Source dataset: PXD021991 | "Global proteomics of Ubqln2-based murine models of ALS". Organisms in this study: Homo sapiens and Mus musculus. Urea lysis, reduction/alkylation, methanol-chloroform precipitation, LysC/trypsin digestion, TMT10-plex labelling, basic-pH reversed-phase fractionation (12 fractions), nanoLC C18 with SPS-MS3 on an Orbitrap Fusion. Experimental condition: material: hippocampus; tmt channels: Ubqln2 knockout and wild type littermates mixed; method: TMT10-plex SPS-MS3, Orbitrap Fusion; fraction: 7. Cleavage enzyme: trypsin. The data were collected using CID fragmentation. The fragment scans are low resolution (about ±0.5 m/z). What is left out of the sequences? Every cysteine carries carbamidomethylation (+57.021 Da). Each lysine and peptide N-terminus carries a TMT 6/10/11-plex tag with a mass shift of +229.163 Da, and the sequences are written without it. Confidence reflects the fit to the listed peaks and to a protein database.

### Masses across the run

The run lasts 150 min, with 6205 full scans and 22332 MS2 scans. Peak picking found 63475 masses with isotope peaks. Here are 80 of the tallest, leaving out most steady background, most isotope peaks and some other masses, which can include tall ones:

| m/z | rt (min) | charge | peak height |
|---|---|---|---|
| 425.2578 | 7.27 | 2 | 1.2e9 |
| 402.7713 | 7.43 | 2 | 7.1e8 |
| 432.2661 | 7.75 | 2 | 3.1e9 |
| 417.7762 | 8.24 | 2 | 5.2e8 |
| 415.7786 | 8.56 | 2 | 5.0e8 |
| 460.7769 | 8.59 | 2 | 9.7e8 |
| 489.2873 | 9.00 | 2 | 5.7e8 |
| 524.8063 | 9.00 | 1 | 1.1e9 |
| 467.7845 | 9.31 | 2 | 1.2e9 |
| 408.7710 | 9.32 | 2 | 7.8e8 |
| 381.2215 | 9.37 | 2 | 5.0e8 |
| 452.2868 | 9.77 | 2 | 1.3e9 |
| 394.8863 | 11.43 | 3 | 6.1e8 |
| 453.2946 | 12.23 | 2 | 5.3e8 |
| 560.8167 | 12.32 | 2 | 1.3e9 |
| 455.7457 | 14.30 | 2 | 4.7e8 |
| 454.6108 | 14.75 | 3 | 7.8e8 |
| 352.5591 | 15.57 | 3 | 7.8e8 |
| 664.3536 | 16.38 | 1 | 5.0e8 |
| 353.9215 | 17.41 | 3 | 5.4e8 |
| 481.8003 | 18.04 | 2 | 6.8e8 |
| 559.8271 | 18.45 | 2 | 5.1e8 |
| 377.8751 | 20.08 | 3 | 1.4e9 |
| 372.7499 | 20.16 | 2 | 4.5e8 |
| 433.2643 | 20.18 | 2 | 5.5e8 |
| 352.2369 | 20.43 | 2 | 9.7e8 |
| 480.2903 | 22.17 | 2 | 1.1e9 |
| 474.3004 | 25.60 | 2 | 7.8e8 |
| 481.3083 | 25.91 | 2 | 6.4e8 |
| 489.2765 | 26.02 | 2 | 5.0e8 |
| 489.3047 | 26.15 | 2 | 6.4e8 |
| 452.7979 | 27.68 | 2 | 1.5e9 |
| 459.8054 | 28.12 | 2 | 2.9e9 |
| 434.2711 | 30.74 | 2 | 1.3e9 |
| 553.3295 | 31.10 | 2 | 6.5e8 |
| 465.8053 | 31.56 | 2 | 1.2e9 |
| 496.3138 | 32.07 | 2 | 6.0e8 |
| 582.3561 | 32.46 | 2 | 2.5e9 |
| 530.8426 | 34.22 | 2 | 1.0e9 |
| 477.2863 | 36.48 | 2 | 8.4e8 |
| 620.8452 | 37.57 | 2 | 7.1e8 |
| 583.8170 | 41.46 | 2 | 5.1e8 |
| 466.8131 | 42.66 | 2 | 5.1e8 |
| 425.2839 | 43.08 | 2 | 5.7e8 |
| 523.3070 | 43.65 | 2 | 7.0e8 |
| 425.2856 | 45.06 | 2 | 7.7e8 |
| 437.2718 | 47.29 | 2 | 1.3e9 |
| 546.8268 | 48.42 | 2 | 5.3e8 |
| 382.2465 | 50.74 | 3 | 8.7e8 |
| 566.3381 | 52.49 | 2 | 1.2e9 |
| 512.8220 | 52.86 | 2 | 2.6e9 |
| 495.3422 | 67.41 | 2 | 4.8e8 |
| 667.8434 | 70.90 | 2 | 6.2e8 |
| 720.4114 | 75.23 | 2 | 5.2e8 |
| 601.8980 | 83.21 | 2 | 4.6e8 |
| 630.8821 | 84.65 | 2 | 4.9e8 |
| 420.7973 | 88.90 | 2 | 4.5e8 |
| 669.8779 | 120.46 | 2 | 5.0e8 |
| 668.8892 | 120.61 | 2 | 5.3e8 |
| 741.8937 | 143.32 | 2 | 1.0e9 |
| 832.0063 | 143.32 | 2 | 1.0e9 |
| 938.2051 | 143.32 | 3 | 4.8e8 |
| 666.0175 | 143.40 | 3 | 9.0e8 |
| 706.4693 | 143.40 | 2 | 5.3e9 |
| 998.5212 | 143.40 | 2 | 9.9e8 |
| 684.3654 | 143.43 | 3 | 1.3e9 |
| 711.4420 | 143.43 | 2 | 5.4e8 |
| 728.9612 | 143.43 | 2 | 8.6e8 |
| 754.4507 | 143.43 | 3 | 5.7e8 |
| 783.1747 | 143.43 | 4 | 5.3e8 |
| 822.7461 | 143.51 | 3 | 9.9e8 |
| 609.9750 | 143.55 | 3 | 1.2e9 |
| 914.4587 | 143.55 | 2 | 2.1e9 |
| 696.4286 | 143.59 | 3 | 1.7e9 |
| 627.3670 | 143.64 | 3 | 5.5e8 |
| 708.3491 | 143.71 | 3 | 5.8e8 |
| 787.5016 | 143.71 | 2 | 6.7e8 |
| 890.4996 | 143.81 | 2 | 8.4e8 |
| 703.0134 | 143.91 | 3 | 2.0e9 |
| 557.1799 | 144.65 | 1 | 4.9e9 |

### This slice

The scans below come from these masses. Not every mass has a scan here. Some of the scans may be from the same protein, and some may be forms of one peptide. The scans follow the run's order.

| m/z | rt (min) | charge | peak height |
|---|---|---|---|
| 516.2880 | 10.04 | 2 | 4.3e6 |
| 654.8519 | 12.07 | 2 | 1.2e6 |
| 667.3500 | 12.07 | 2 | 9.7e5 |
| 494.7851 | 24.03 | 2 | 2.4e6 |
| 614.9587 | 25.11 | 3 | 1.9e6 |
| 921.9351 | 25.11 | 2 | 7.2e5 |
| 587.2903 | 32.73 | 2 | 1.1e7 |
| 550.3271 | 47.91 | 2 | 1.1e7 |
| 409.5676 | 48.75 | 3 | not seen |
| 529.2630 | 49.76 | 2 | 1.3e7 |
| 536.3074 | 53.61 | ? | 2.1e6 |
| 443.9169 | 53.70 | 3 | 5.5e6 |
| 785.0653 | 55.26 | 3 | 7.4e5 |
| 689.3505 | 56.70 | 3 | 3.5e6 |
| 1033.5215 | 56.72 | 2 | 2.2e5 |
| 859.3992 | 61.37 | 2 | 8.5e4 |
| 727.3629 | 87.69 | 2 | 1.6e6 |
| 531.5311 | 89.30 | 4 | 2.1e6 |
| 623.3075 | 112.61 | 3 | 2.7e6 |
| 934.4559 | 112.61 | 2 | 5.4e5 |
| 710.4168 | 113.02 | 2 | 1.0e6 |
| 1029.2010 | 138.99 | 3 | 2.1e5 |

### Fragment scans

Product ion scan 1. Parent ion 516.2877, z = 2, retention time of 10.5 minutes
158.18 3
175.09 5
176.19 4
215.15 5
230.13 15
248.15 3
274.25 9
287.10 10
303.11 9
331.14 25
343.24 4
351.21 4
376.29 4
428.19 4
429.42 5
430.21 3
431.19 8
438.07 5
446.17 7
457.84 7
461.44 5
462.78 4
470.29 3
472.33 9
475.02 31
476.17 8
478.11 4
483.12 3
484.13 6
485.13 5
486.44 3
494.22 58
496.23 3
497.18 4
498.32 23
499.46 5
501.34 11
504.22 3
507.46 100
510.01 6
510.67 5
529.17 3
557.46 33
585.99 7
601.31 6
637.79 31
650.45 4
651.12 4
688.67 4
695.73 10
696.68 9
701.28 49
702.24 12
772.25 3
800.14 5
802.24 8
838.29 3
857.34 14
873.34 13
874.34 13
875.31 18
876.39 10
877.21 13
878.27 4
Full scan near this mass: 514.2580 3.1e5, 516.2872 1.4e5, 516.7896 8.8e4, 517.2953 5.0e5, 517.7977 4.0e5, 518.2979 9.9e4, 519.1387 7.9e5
Fragment assignments:
y1 +R	175.09
y5	475.02
y7 +PE	701.28
b2 +TP	428.19
b7	857.34
a1	303.11
a3	529.17
y3 or b1	331.14
p-18(2+)	507.46
y5 isotope	476.17
y7 isotope	702.24
Putative IDs:
1. TPESGVGR (confidence 95%)

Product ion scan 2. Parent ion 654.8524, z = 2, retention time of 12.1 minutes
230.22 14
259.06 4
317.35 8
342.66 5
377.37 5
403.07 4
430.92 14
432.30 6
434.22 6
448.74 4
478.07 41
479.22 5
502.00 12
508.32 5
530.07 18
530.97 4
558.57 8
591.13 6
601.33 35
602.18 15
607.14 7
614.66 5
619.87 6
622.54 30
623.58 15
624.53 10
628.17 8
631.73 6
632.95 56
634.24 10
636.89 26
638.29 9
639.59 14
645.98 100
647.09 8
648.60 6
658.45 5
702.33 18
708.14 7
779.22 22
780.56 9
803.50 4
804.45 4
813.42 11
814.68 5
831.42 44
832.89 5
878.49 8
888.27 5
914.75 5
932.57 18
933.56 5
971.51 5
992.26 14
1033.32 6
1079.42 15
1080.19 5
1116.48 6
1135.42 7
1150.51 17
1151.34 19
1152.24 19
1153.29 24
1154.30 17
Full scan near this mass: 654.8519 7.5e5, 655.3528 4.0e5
Fragment assignments:
y4	478.07
y5 +E	607.14
y6 +T	708.14
y7 +A	779.22
y8 +V	878.49
y9 +N	992.26
b2 +SN	430.92
b3 +V	530.07
b4 +A	601.33
b5 +T	702.33
b6 +E	831.42
b7 +T	932.57
b8 +T	1033.32
y2-17	259.06
b9-18	1116.48
a2	403.07
a3	502.00
p-18(2+)	645.98
y4 isotope	479.22
b3 isotope	530.97
b4 isotope	602.18
b7 isotope	933.56
Putative IDs:
1. SNVATETTTR (confidence 99%)

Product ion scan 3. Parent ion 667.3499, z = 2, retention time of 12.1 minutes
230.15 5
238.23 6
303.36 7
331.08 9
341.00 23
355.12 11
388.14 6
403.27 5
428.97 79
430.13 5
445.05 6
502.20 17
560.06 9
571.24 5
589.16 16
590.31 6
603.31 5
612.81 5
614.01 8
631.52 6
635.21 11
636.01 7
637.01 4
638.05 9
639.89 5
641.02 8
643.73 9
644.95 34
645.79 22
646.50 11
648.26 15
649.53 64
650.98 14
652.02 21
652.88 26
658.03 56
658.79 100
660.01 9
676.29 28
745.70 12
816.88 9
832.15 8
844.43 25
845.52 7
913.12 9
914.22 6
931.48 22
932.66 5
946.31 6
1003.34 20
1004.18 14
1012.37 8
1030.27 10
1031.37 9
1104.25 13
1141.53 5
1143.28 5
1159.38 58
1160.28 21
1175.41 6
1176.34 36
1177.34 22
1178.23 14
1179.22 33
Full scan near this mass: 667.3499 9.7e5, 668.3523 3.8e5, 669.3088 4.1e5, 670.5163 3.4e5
Fragment assignments:
y3 +VER	403.27
y8	832.15
y9 +N	946.31
y10 +G	1003.34
b1 +T	331.08
b2 +G	388.14
b3 +N	502.20
b4 +S	589.16
b5 +S	676.29
b7 +PA	844.43
b8 +S	931.48
b9 +V	1030.27
b10 +E	1159.38
b4-18	571.24
b9-18	1012.37
b10-18	1141.53
a5	648.26
b4 isotope	590.31
b7 isotope	845.52
b8 isotope	932.66
y10 isotope	1004.18
b10 isotope	1160.28
Putative IDs:
1. TGNSSPASVER (confidence 99%)

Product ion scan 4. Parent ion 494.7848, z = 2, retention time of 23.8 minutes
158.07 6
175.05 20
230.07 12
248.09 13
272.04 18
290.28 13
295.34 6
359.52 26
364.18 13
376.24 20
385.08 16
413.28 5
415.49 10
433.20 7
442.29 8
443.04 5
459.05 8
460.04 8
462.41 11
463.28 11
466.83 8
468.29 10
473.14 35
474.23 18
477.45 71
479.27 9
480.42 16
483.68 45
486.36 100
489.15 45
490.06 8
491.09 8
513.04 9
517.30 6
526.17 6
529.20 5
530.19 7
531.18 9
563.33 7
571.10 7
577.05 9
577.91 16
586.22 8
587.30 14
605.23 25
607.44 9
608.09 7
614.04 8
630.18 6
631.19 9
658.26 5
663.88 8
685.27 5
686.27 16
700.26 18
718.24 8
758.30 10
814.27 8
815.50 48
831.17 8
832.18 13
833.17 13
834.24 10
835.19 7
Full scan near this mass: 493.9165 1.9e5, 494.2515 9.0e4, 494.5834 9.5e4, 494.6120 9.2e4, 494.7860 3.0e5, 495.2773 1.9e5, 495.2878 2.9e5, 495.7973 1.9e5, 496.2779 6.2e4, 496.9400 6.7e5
Fragment assignments:
y1 +R	175.05
b3 +EDG	531.18
y3 or b1	359.52
Putative IDs:
1. EDGVALR (confidence 40%)
2. EGLGVER (confidence 5%)

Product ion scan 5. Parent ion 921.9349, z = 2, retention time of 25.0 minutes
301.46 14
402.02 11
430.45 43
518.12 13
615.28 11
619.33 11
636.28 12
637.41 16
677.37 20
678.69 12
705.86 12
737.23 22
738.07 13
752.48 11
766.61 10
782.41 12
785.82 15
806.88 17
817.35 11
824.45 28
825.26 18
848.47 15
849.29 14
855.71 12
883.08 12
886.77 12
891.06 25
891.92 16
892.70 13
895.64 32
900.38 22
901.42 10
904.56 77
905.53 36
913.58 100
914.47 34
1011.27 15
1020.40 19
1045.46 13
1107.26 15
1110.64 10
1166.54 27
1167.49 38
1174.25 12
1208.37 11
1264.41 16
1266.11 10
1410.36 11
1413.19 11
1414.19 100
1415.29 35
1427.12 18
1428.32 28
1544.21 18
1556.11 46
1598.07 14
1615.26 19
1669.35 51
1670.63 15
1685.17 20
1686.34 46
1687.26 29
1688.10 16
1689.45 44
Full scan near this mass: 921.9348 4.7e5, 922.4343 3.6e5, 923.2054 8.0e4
Fragment assignments:
y5	636.28
y6 +T	737.23
y7 +S	824.45
y11	1166.54
b1 +A	301.46
b2 +E	430.45
b4 +SC	677.37
b6 +GN	848.47
b11	1264.41
y5-17	619.33
y6 isotope	738.07
y7 isotope	825.26
Putative IDs:
1. AESCGNGNSTGYQIR (confidence 99%)

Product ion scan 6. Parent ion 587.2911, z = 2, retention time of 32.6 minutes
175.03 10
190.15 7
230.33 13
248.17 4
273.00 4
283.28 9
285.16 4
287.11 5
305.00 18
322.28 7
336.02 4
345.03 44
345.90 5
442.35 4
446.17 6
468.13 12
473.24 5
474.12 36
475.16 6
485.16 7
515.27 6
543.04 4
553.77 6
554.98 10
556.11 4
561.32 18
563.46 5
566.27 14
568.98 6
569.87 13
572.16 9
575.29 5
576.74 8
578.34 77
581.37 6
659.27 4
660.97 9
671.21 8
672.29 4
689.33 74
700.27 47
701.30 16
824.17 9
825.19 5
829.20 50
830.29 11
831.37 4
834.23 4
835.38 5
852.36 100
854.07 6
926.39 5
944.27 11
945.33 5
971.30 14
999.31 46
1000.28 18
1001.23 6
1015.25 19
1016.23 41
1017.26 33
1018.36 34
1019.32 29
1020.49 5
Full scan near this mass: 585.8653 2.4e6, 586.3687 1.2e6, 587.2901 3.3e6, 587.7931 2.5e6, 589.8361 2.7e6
Fragment assignments:
y1 +R	175.03
y2 +F	322.28
y3 +Y	485.16
y5 +SQ	700.27
y6 +E	829.20
b1 +D	345.03
b2 +E	474.12
b3 +S	561.32
b4 +Q	689.33
b5 +Y	852.36
b6 +F	999.31
y2-17	305.00
y3-17	468.13
b3-18	543.04
b4-18	671.21
b5-18	834.23
b5-17	835.38
a2	446.17
a6	971.30
p-18(2+)	578.34
b2 isotope	475.16
y5 isotope	701.30
y6 isotope	830.29
b6 isotope	1000.28
Putative IDs:
1. DESQYFR (confidence 99%)

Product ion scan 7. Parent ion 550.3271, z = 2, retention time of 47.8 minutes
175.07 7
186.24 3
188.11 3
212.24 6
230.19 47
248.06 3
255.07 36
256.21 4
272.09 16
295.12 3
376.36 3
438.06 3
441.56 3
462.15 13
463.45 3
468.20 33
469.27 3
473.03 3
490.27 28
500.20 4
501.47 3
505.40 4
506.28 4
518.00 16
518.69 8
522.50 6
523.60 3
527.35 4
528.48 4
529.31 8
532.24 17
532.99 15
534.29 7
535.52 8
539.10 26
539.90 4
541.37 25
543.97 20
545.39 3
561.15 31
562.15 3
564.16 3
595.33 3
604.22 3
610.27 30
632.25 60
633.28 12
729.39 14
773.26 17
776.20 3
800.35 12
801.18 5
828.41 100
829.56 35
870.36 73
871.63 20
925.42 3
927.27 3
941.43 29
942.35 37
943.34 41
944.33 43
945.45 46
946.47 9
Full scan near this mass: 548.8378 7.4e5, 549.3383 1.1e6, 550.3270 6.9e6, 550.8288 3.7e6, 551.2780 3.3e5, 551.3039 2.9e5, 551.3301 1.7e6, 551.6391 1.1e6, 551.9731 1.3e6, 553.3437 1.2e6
Fragment assignments:
y1 +R	175.07
y2 +P	272.09
y4 +PV	468.20
y5 +A	539.10
y6 +A	610.27
y7 +Y	773.26
b2 +PY	490.27
b3 +A	561.15
b4 +A	632.25
b5 +P	729.39
b6 +V	828.41
b7 +P	925.42
y2-17	255.07
a2	462.15
p-18(2+)	541.37
y4 isotope	469.27
y5 isotope	539.90
b3 isotope	562.15
b4 isotope	633.28
b6 isotope	829.56
Putative IDs:
1. PYAAPVPR (confidence 99%)

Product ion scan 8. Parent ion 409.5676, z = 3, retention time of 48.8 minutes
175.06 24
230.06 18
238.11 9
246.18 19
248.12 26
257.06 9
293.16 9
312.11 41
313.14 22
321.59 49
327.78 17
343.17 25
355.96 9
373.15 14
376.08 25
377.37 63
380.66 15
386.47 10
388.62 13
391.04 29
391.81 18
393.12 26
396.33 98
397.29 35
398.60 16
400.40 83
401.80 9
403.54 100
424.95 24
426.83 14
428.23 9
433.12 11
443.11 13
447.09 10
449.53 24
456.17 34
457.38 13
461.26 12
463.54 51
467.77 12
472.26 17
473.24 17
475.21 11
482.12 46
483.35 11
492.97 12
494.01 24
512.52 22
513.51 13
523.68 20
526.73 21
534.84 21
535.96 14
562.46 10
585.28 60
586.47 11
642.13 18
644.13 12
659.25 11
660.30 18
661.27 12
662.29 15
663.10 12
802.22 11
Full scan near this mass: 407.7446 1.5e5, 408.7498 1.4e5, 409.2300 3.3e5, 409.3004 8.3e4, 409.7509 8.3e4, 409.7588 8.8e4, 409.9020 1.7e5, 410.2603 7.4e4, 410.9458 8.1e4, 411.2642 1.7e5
Fragment assignments:
y1 +R	175.06
y2 +H	312.11
y4 +GI	482.12
y5 +C	642.13
y5(2+)	321.59
b1 +I	343.17
b2 +L	456.17
b3 +E	585.28
b4(2+) +C	373.15
b5(2+) +G	401.80
b7(2+) +IH	526.73
a2	428.23
p-18(3+)	403.54
b3 isotope	586.47
Putative IDs:
1. ILECGIHR (confidence 99%)

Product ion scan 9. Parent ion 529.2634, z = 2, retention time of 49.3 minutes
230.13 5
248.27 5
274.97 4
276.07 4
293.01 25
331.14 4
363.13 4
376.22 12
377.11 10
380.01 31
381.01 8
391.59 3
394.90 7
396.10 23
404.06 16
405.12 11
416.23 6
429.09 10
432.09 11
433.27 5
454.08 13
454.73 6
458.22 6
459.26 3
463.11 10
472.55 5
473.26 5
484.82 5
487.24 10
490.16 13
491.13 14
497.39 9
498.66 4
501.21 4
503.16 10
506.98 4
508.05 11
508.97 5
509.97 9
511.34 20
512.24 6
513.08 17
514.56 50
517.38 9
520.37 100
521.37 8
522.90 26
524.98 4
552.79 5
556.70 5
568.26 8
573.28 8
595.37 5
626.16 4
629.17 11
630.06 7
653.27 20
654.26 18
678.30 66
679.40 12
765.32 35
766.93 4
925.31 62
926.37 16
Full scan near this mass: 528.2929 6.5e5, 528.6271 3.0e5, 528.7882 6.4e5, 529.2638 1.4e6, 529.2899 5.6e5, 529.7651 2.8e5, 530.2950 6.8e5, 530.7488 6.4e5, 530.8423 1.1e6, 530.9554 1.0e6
Fragment assignments:
y2 +CN	293.01
y3 +S	380.01
y5 +VF	626.16
b1 +T	331.14
b2 +T	432.09
b4 +VF	678.30
b5 +S	765.32
b6 +C	925.31
y2-18	274.97
a3	503.16
p-18(2+)	520.37
y3 isotope	381.01
b4 isotope	679.40
b6 isotope	926.37
Putative IDs:
1. TTVFSCN (confidence 90%)

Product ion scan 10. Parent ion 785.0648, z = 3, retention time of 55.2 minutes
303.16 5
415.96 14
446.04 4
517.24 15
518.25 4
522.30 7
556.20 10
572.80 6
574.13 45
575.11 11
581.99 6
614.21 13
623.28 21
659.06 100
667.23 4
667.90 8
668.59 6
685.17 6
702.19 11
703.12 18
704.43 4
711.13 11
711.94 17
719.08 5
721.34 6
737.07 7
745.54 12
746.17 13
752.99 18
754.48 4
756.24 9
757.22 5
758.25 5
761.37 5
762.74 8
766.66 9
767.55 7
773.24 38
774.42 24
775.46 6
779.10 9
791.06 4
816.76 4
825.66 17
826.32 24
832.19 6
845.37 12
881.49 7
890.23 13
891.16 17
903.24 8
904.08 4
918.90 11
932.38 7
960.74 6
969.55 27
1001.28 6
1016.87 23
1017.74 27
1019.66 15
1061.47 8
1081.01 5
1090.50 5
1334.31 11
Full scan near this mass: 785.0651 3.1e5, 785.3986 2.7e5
Fragment assignments:
y2 +QR	303.16
y3 +L	415.96
y4 +T	517.24
y5 +G	574.13
y6 +E	703.12
y8 +AA	845.37
y9 +S	932.38
y10 +S	1019.66
y11 +A	1090.50
y19(2+)	891.16
b8	903.24
b10 +SA	1061.47
b11(2+) +T	581.99
b13(2+) +TA	667.90
b14(2+) +S	711.13
b17(2+) +SAA	826.32
b18(2+) +E	890.23
b19(2+) +G	918.90
b20(2+) +T	969.55
y7-18	756.24
b11-18(2+)	572.80
b12-18(2+)	623.28
b13-18(2+)	659.06
b18-18(2+)	881.49
b21-18(2+)	1016.87
b22-18(2+)	1081.01
b4-17 or y5-18	556.20
p-18(3+)	779.10
y4 isotope	518.25
y5 isotope	575.11
b8 isotope	904.08
Putative IDs:
1. QGSATSAASATTASSAAEGTLQR (confidence 99%)

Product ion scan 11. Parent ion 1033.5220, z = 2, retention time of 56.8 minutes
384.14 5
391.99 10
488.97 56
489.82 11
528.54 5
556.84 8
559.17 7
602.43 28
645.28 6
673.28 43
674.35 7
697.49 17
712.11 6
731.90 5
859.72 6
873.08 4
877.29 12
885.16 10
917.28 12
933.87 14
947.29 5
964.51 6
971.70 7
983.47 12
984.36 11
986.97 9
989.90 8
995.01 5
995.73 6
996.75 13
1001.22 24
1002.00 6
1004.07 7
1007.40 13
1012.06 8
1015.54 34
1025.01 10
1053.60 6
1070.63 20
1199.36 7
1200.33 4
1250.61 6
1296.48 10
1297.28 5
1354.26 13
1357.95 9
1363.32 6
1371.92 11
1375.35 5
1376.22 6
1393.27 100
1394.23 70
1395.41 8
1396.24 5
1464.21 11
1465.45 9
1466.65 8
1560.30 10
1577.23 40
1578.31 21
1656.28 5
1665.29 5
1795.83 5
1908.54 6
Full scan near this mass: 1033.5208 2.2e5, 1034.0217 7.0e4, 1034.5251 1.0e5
Fragment assignments:
y7	712.11
y10 +PSS	983.47
y11 +S	1070.63
y12 +E	1199.36
y13 +P	1296.48
y14 +P	1393.27
y14(2+)	697.49
b3 +SGD	488.97
b4 +L	602.43
b5 +A	673.28
a5	645.28
b3 isotope	489.82
b5 isotope	674.35
y12 isotope	1200.33
y14 isotope	1394.23
Putative IDs:
1. SGDLAPPESPSSPGQASPR (confidence 90%)

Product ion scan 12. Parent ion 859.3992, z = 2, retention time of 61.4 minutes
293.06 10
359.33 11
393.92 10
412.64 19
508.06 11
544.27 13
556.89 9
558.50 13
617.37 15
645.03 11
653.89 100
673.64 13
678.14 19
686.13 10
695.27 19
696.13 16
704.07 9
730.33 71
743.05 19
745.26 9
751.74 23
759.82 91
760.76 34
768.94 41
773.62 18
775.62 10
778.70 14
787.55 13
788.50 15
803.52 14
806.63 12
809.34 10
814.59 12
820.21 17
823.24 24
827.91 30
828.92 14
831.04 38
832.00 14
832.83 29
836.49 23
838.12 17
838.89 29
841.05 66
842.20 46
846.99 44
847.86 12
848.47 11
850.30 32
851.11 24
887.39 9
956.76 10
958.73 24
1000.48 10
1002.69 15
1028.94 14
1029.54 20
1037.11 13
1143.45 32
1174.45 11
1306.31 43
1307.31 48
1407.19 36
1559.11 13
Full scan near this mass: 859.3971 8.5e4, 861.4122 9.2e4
Fragment assignments:
y10	1174.45
b3 +NLS	544.27
b5 +EG	730.33
b8 +NNA	1029.54
b9 +N	1143.45
b10 +Y	1306.31
y2-18	293.06
p-18(2+)	850.30
Putative IDs:
1. NLSEGNNANYTEY (confidence 99%)

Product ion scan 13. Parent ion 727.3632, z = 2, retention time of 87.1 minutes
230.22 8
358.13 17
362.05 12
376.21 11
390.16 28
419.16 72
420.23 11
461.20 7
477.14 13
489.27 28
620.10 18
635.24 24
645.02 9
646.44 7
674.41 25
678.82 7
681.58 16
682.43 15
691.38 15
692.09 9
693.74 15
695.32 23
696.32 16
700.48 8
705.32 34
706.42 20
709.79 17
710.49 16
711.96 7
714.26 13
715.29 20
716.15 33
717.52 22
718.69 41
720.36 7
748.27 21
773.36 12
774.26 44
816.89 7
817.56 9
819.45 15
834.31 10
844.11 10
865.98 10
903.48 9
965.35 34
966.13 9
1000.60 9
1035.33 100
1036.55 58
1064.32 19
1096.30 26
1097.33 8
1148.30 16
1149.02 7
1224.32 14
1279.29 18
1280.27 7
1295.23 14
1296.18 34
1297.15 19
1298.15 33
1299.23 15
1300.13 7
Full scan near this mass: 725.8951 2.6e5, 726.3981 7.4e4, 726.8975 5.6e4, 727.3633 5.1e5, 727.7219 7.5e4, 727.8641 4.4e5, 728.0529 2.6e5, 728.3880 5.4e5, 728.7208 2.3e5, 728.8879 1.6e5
Fragment assignments:
y3 +IMR	419.16
y5 +TD	635.24
y7 +QA	834.31
y8 +M	965.35
y9 +V	1064.32
b1 +C	390.16
b2 +V	489.27
b3 +M	620.10
b4 +Q	748.27
b5 +A	819.45
b7 +TD	1035.33
b8 +I	1148.30
b6-17	903.48
a1	362.05
a2	461.20
a4	720.36
p-18(2+)	718.69
y3 isotope	420.23
Putative IDs:
1. CVMQATDIMR (confidence 99%)

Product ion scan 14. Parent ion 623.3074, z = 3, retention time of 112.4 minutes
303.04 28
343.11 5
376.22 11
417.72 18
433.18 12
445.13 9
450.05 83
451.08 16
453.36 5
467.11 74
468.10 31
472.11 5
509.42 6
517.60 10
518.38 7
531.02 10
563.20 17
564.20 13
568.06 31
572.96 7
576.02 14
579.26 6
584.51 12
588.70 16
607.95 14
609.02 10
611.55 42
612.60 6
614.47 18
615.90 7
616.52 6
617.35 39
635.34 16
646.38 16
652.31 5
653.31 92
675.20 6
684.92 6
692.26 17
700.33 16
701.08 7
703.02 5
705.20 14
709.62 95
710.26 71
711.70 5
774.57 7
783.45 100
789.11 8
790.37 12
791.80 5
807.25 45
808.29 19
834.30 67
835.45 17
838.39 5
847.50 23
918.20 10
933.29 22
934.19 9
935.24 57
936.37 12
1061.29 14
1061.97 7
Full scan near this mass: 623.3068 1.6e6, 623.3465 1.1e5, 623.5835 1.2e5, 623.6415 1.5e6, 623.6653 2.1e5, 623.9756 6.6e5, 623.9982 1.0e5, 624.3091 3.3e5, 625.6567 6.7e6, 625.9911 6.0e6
Fragment assignments:
y2 +QR	303.04
y3 +F	450.05
y4 +L	563.20
y5 +E	692.26
y6 +D	807.25
y7 +Q	935.24
y8(2+) +V	517.60
b2 +SQ	445.13
b4 +ME	705.20
b5 +E	834.30
b5(2+)	417.72
b6 +V	933.29
b6(2+)	467.11
b7 +Q	1061.29
b7(2+)	531.02
b8(2+) +D	588.70
b9(2+) +E	653.31
b10(2+) +L	709.62
b11(2+) +F	783.45
b12(2+) +Q	847.50
y5-17	675.20
b12-18(2+)	838.39
p-18(3+)	617.35
y3 isotope	451.08
y6 isotope	808.29
b5 isotope	835.45
b6 isotope	934.19
y7 isotope	936.37
Putative IDs:
1. SQMEEVQDELFQR (confidence 99%)

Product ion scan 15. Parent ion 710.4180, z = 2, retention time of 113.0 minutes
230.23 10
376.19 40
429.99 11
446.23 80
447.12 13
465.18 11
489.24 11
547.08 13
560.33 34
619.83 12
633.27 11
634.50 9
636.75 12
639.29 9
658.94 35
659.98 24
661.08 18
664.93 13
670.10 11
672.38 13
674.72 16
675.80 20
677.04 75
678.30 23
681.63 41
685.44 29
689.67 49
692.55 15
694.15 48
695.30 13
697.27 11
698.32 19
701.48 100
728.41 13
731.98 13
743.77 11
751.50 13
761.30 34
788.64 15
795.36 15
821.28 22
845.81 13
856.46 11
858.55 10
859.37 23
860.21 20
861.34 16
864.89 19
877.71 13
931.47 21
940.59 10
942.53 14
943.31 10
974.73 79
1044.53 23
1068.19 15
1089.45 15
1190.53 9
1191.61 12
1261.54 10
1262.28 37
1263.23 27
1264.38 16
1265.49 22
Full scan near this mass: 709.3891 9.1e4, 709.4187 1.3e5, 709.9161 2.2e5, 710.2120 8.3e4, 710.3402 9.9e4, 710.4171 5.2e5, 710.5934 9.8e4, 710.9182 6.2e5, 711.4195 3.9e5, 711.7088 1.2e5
Fragment assignments:
y1 +K	376.19
y2 +I	489.24
y3 +A	560.33
y6 +WEV	974.73
y7 +D	1089.45
b2 +TD	446.23
b4 +WE	761.30
b6 +VA	931.47
b7 +I	1044.53
p-18(2+)	701.48
b2 isotope	447.12
Putative IDs:
1. TDWEVAIK (confidence 99%)

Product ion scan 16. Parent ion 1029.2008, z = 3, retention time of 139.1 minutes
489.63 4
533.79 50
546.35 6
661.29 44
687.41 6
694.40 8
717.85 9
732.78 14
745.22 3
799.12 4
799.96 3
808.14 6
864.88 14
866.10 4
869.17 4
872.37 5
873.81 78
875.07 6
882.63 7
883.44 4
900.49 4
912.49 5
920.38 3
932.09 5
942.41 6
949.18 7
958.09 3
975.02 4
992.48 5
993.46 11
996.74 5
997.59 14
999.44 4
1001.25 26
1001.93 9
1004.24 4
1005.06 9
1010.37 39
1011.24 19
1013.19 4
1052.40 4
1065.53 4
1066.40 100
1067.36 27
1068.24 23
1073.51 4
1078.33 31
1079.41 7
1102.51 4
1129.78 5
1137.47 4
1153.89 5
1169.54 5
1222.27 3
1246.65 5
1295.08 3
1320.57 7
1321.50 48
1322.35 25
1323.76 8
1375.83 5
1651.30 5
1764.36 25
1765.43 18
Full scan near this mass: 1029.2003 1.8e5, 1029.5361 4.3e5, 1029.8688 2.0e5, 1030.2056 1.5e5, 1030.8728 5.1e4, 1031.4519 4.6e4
Fragment assignments:
y3 +GLK	546.35
y7	872.37
y9 +PP	1066.40
y9(2+)	533.79
y10 +A	1137.47
y12 +PS	1321.50
y12(2+)	661.29
y13(2+) +L	717.85
y18(2+)	912.49
b5	920.38
b7 +GT	1078.33
b15	1764.36
b15(2+)	882.63
b17(2+) +PS	975.02
b18(2+) +A	1010.37
b15-18(2+)	873.81
b18-18(2+)	1001.25
y9 isotope	1067.36
b7 isotope	1079.41
y12 isotope	1322.35
b15 isotope	1765.43
Putative IDs:
1. WDYPEGTPSGGSSTLPSAPPPASAGLK (confidence 90%)

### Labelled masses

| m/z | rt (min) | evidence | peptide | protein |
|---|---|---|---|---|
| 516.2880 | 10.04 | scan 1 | TPESGVGR | Eps8 |
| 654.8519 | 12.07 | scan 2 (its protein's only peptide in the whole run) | SNVATETTTR | Smtn (rests on one peptide) |
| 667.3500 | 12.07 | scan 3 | TGNSSPASVER | Mia3 |
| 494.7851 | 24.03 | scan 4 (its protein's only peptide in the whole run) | EDGVALR (only a guess) | TCF4, if the peptide is right (rests on one peptide) |
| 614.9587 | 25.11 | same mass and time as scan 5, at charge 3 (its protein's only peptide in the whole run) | AESCGNGNSTGYQIR | Dhx36 (rests on one peptide) |
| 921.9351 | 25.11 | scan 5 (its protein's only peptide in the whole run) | AESCGNGNSTGYQIR | Dhx36 (rests on one peptide) |
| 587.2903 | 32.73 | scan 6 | DESQYFR | Prex1 |
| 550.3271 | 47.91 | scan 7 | PYAAPVPR | Mink1 |
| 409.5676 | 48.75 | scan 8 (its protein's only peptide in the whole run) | ILECGIHR | Nfxl1 (rests on one peptide) |
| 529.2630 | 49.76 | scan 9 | TTVFSCN | Fabp5 |
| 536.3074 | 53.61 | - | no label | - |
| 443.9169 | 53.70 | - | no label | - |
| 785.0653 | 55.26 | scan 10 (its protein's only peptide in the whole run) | QGSATSAASATTASSAAEGTLQR | Dusp15 (rests on one peptide) |
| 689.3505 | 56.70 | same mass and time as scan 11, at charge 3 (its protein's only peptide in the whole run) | SGDLAPPESPSSPGQASPR | Spata2l (rests on one peptide) |
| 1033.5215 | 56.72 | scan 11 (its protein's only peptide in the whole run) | SGDLAPPESPSSPGQASPR | Spata2l (rests on one peptide) |
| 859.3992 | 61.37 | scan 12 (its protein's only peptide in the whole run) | NLSEGNNANYTEY | Cdkl5 (rests on one peptide) |
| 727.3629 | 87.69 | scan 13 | CVMQATDIMR | Prex1 |
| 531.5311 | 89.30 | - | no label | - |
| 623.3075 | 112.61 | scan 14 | SQMEEVQDELFQR | Eps8 |
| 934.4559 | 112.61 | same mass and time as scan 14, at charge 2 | SQMEEVQDELFQR | Eps8 |
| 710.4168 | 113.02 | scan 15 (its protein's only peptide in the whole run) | TDWEVAIK | Ulk2 (rests on one peptide) |
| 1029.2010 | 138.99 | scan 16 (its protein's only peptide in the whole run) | WDYPEGTPSGGSSTLPSAPPPASAGLK | Nbdy (rests on one peptide) |

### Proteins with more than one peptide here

- Scans 1 and 14: 2 peptides of Epidermal growth factor receptor kinase substrate 8 (Eps8, Q08509). These scans cover residues 589-596 and 684-696 of its 821 residues.
- Scans 6 and 13: 2 peptides of Phosphatidylinositol 3,4,5-trisphosphate-dependent Rac exchanger 1 protein (Prex1, Q69ZK0). These scans cover residues 583-589 and 1603-1612 of its 1650 residues.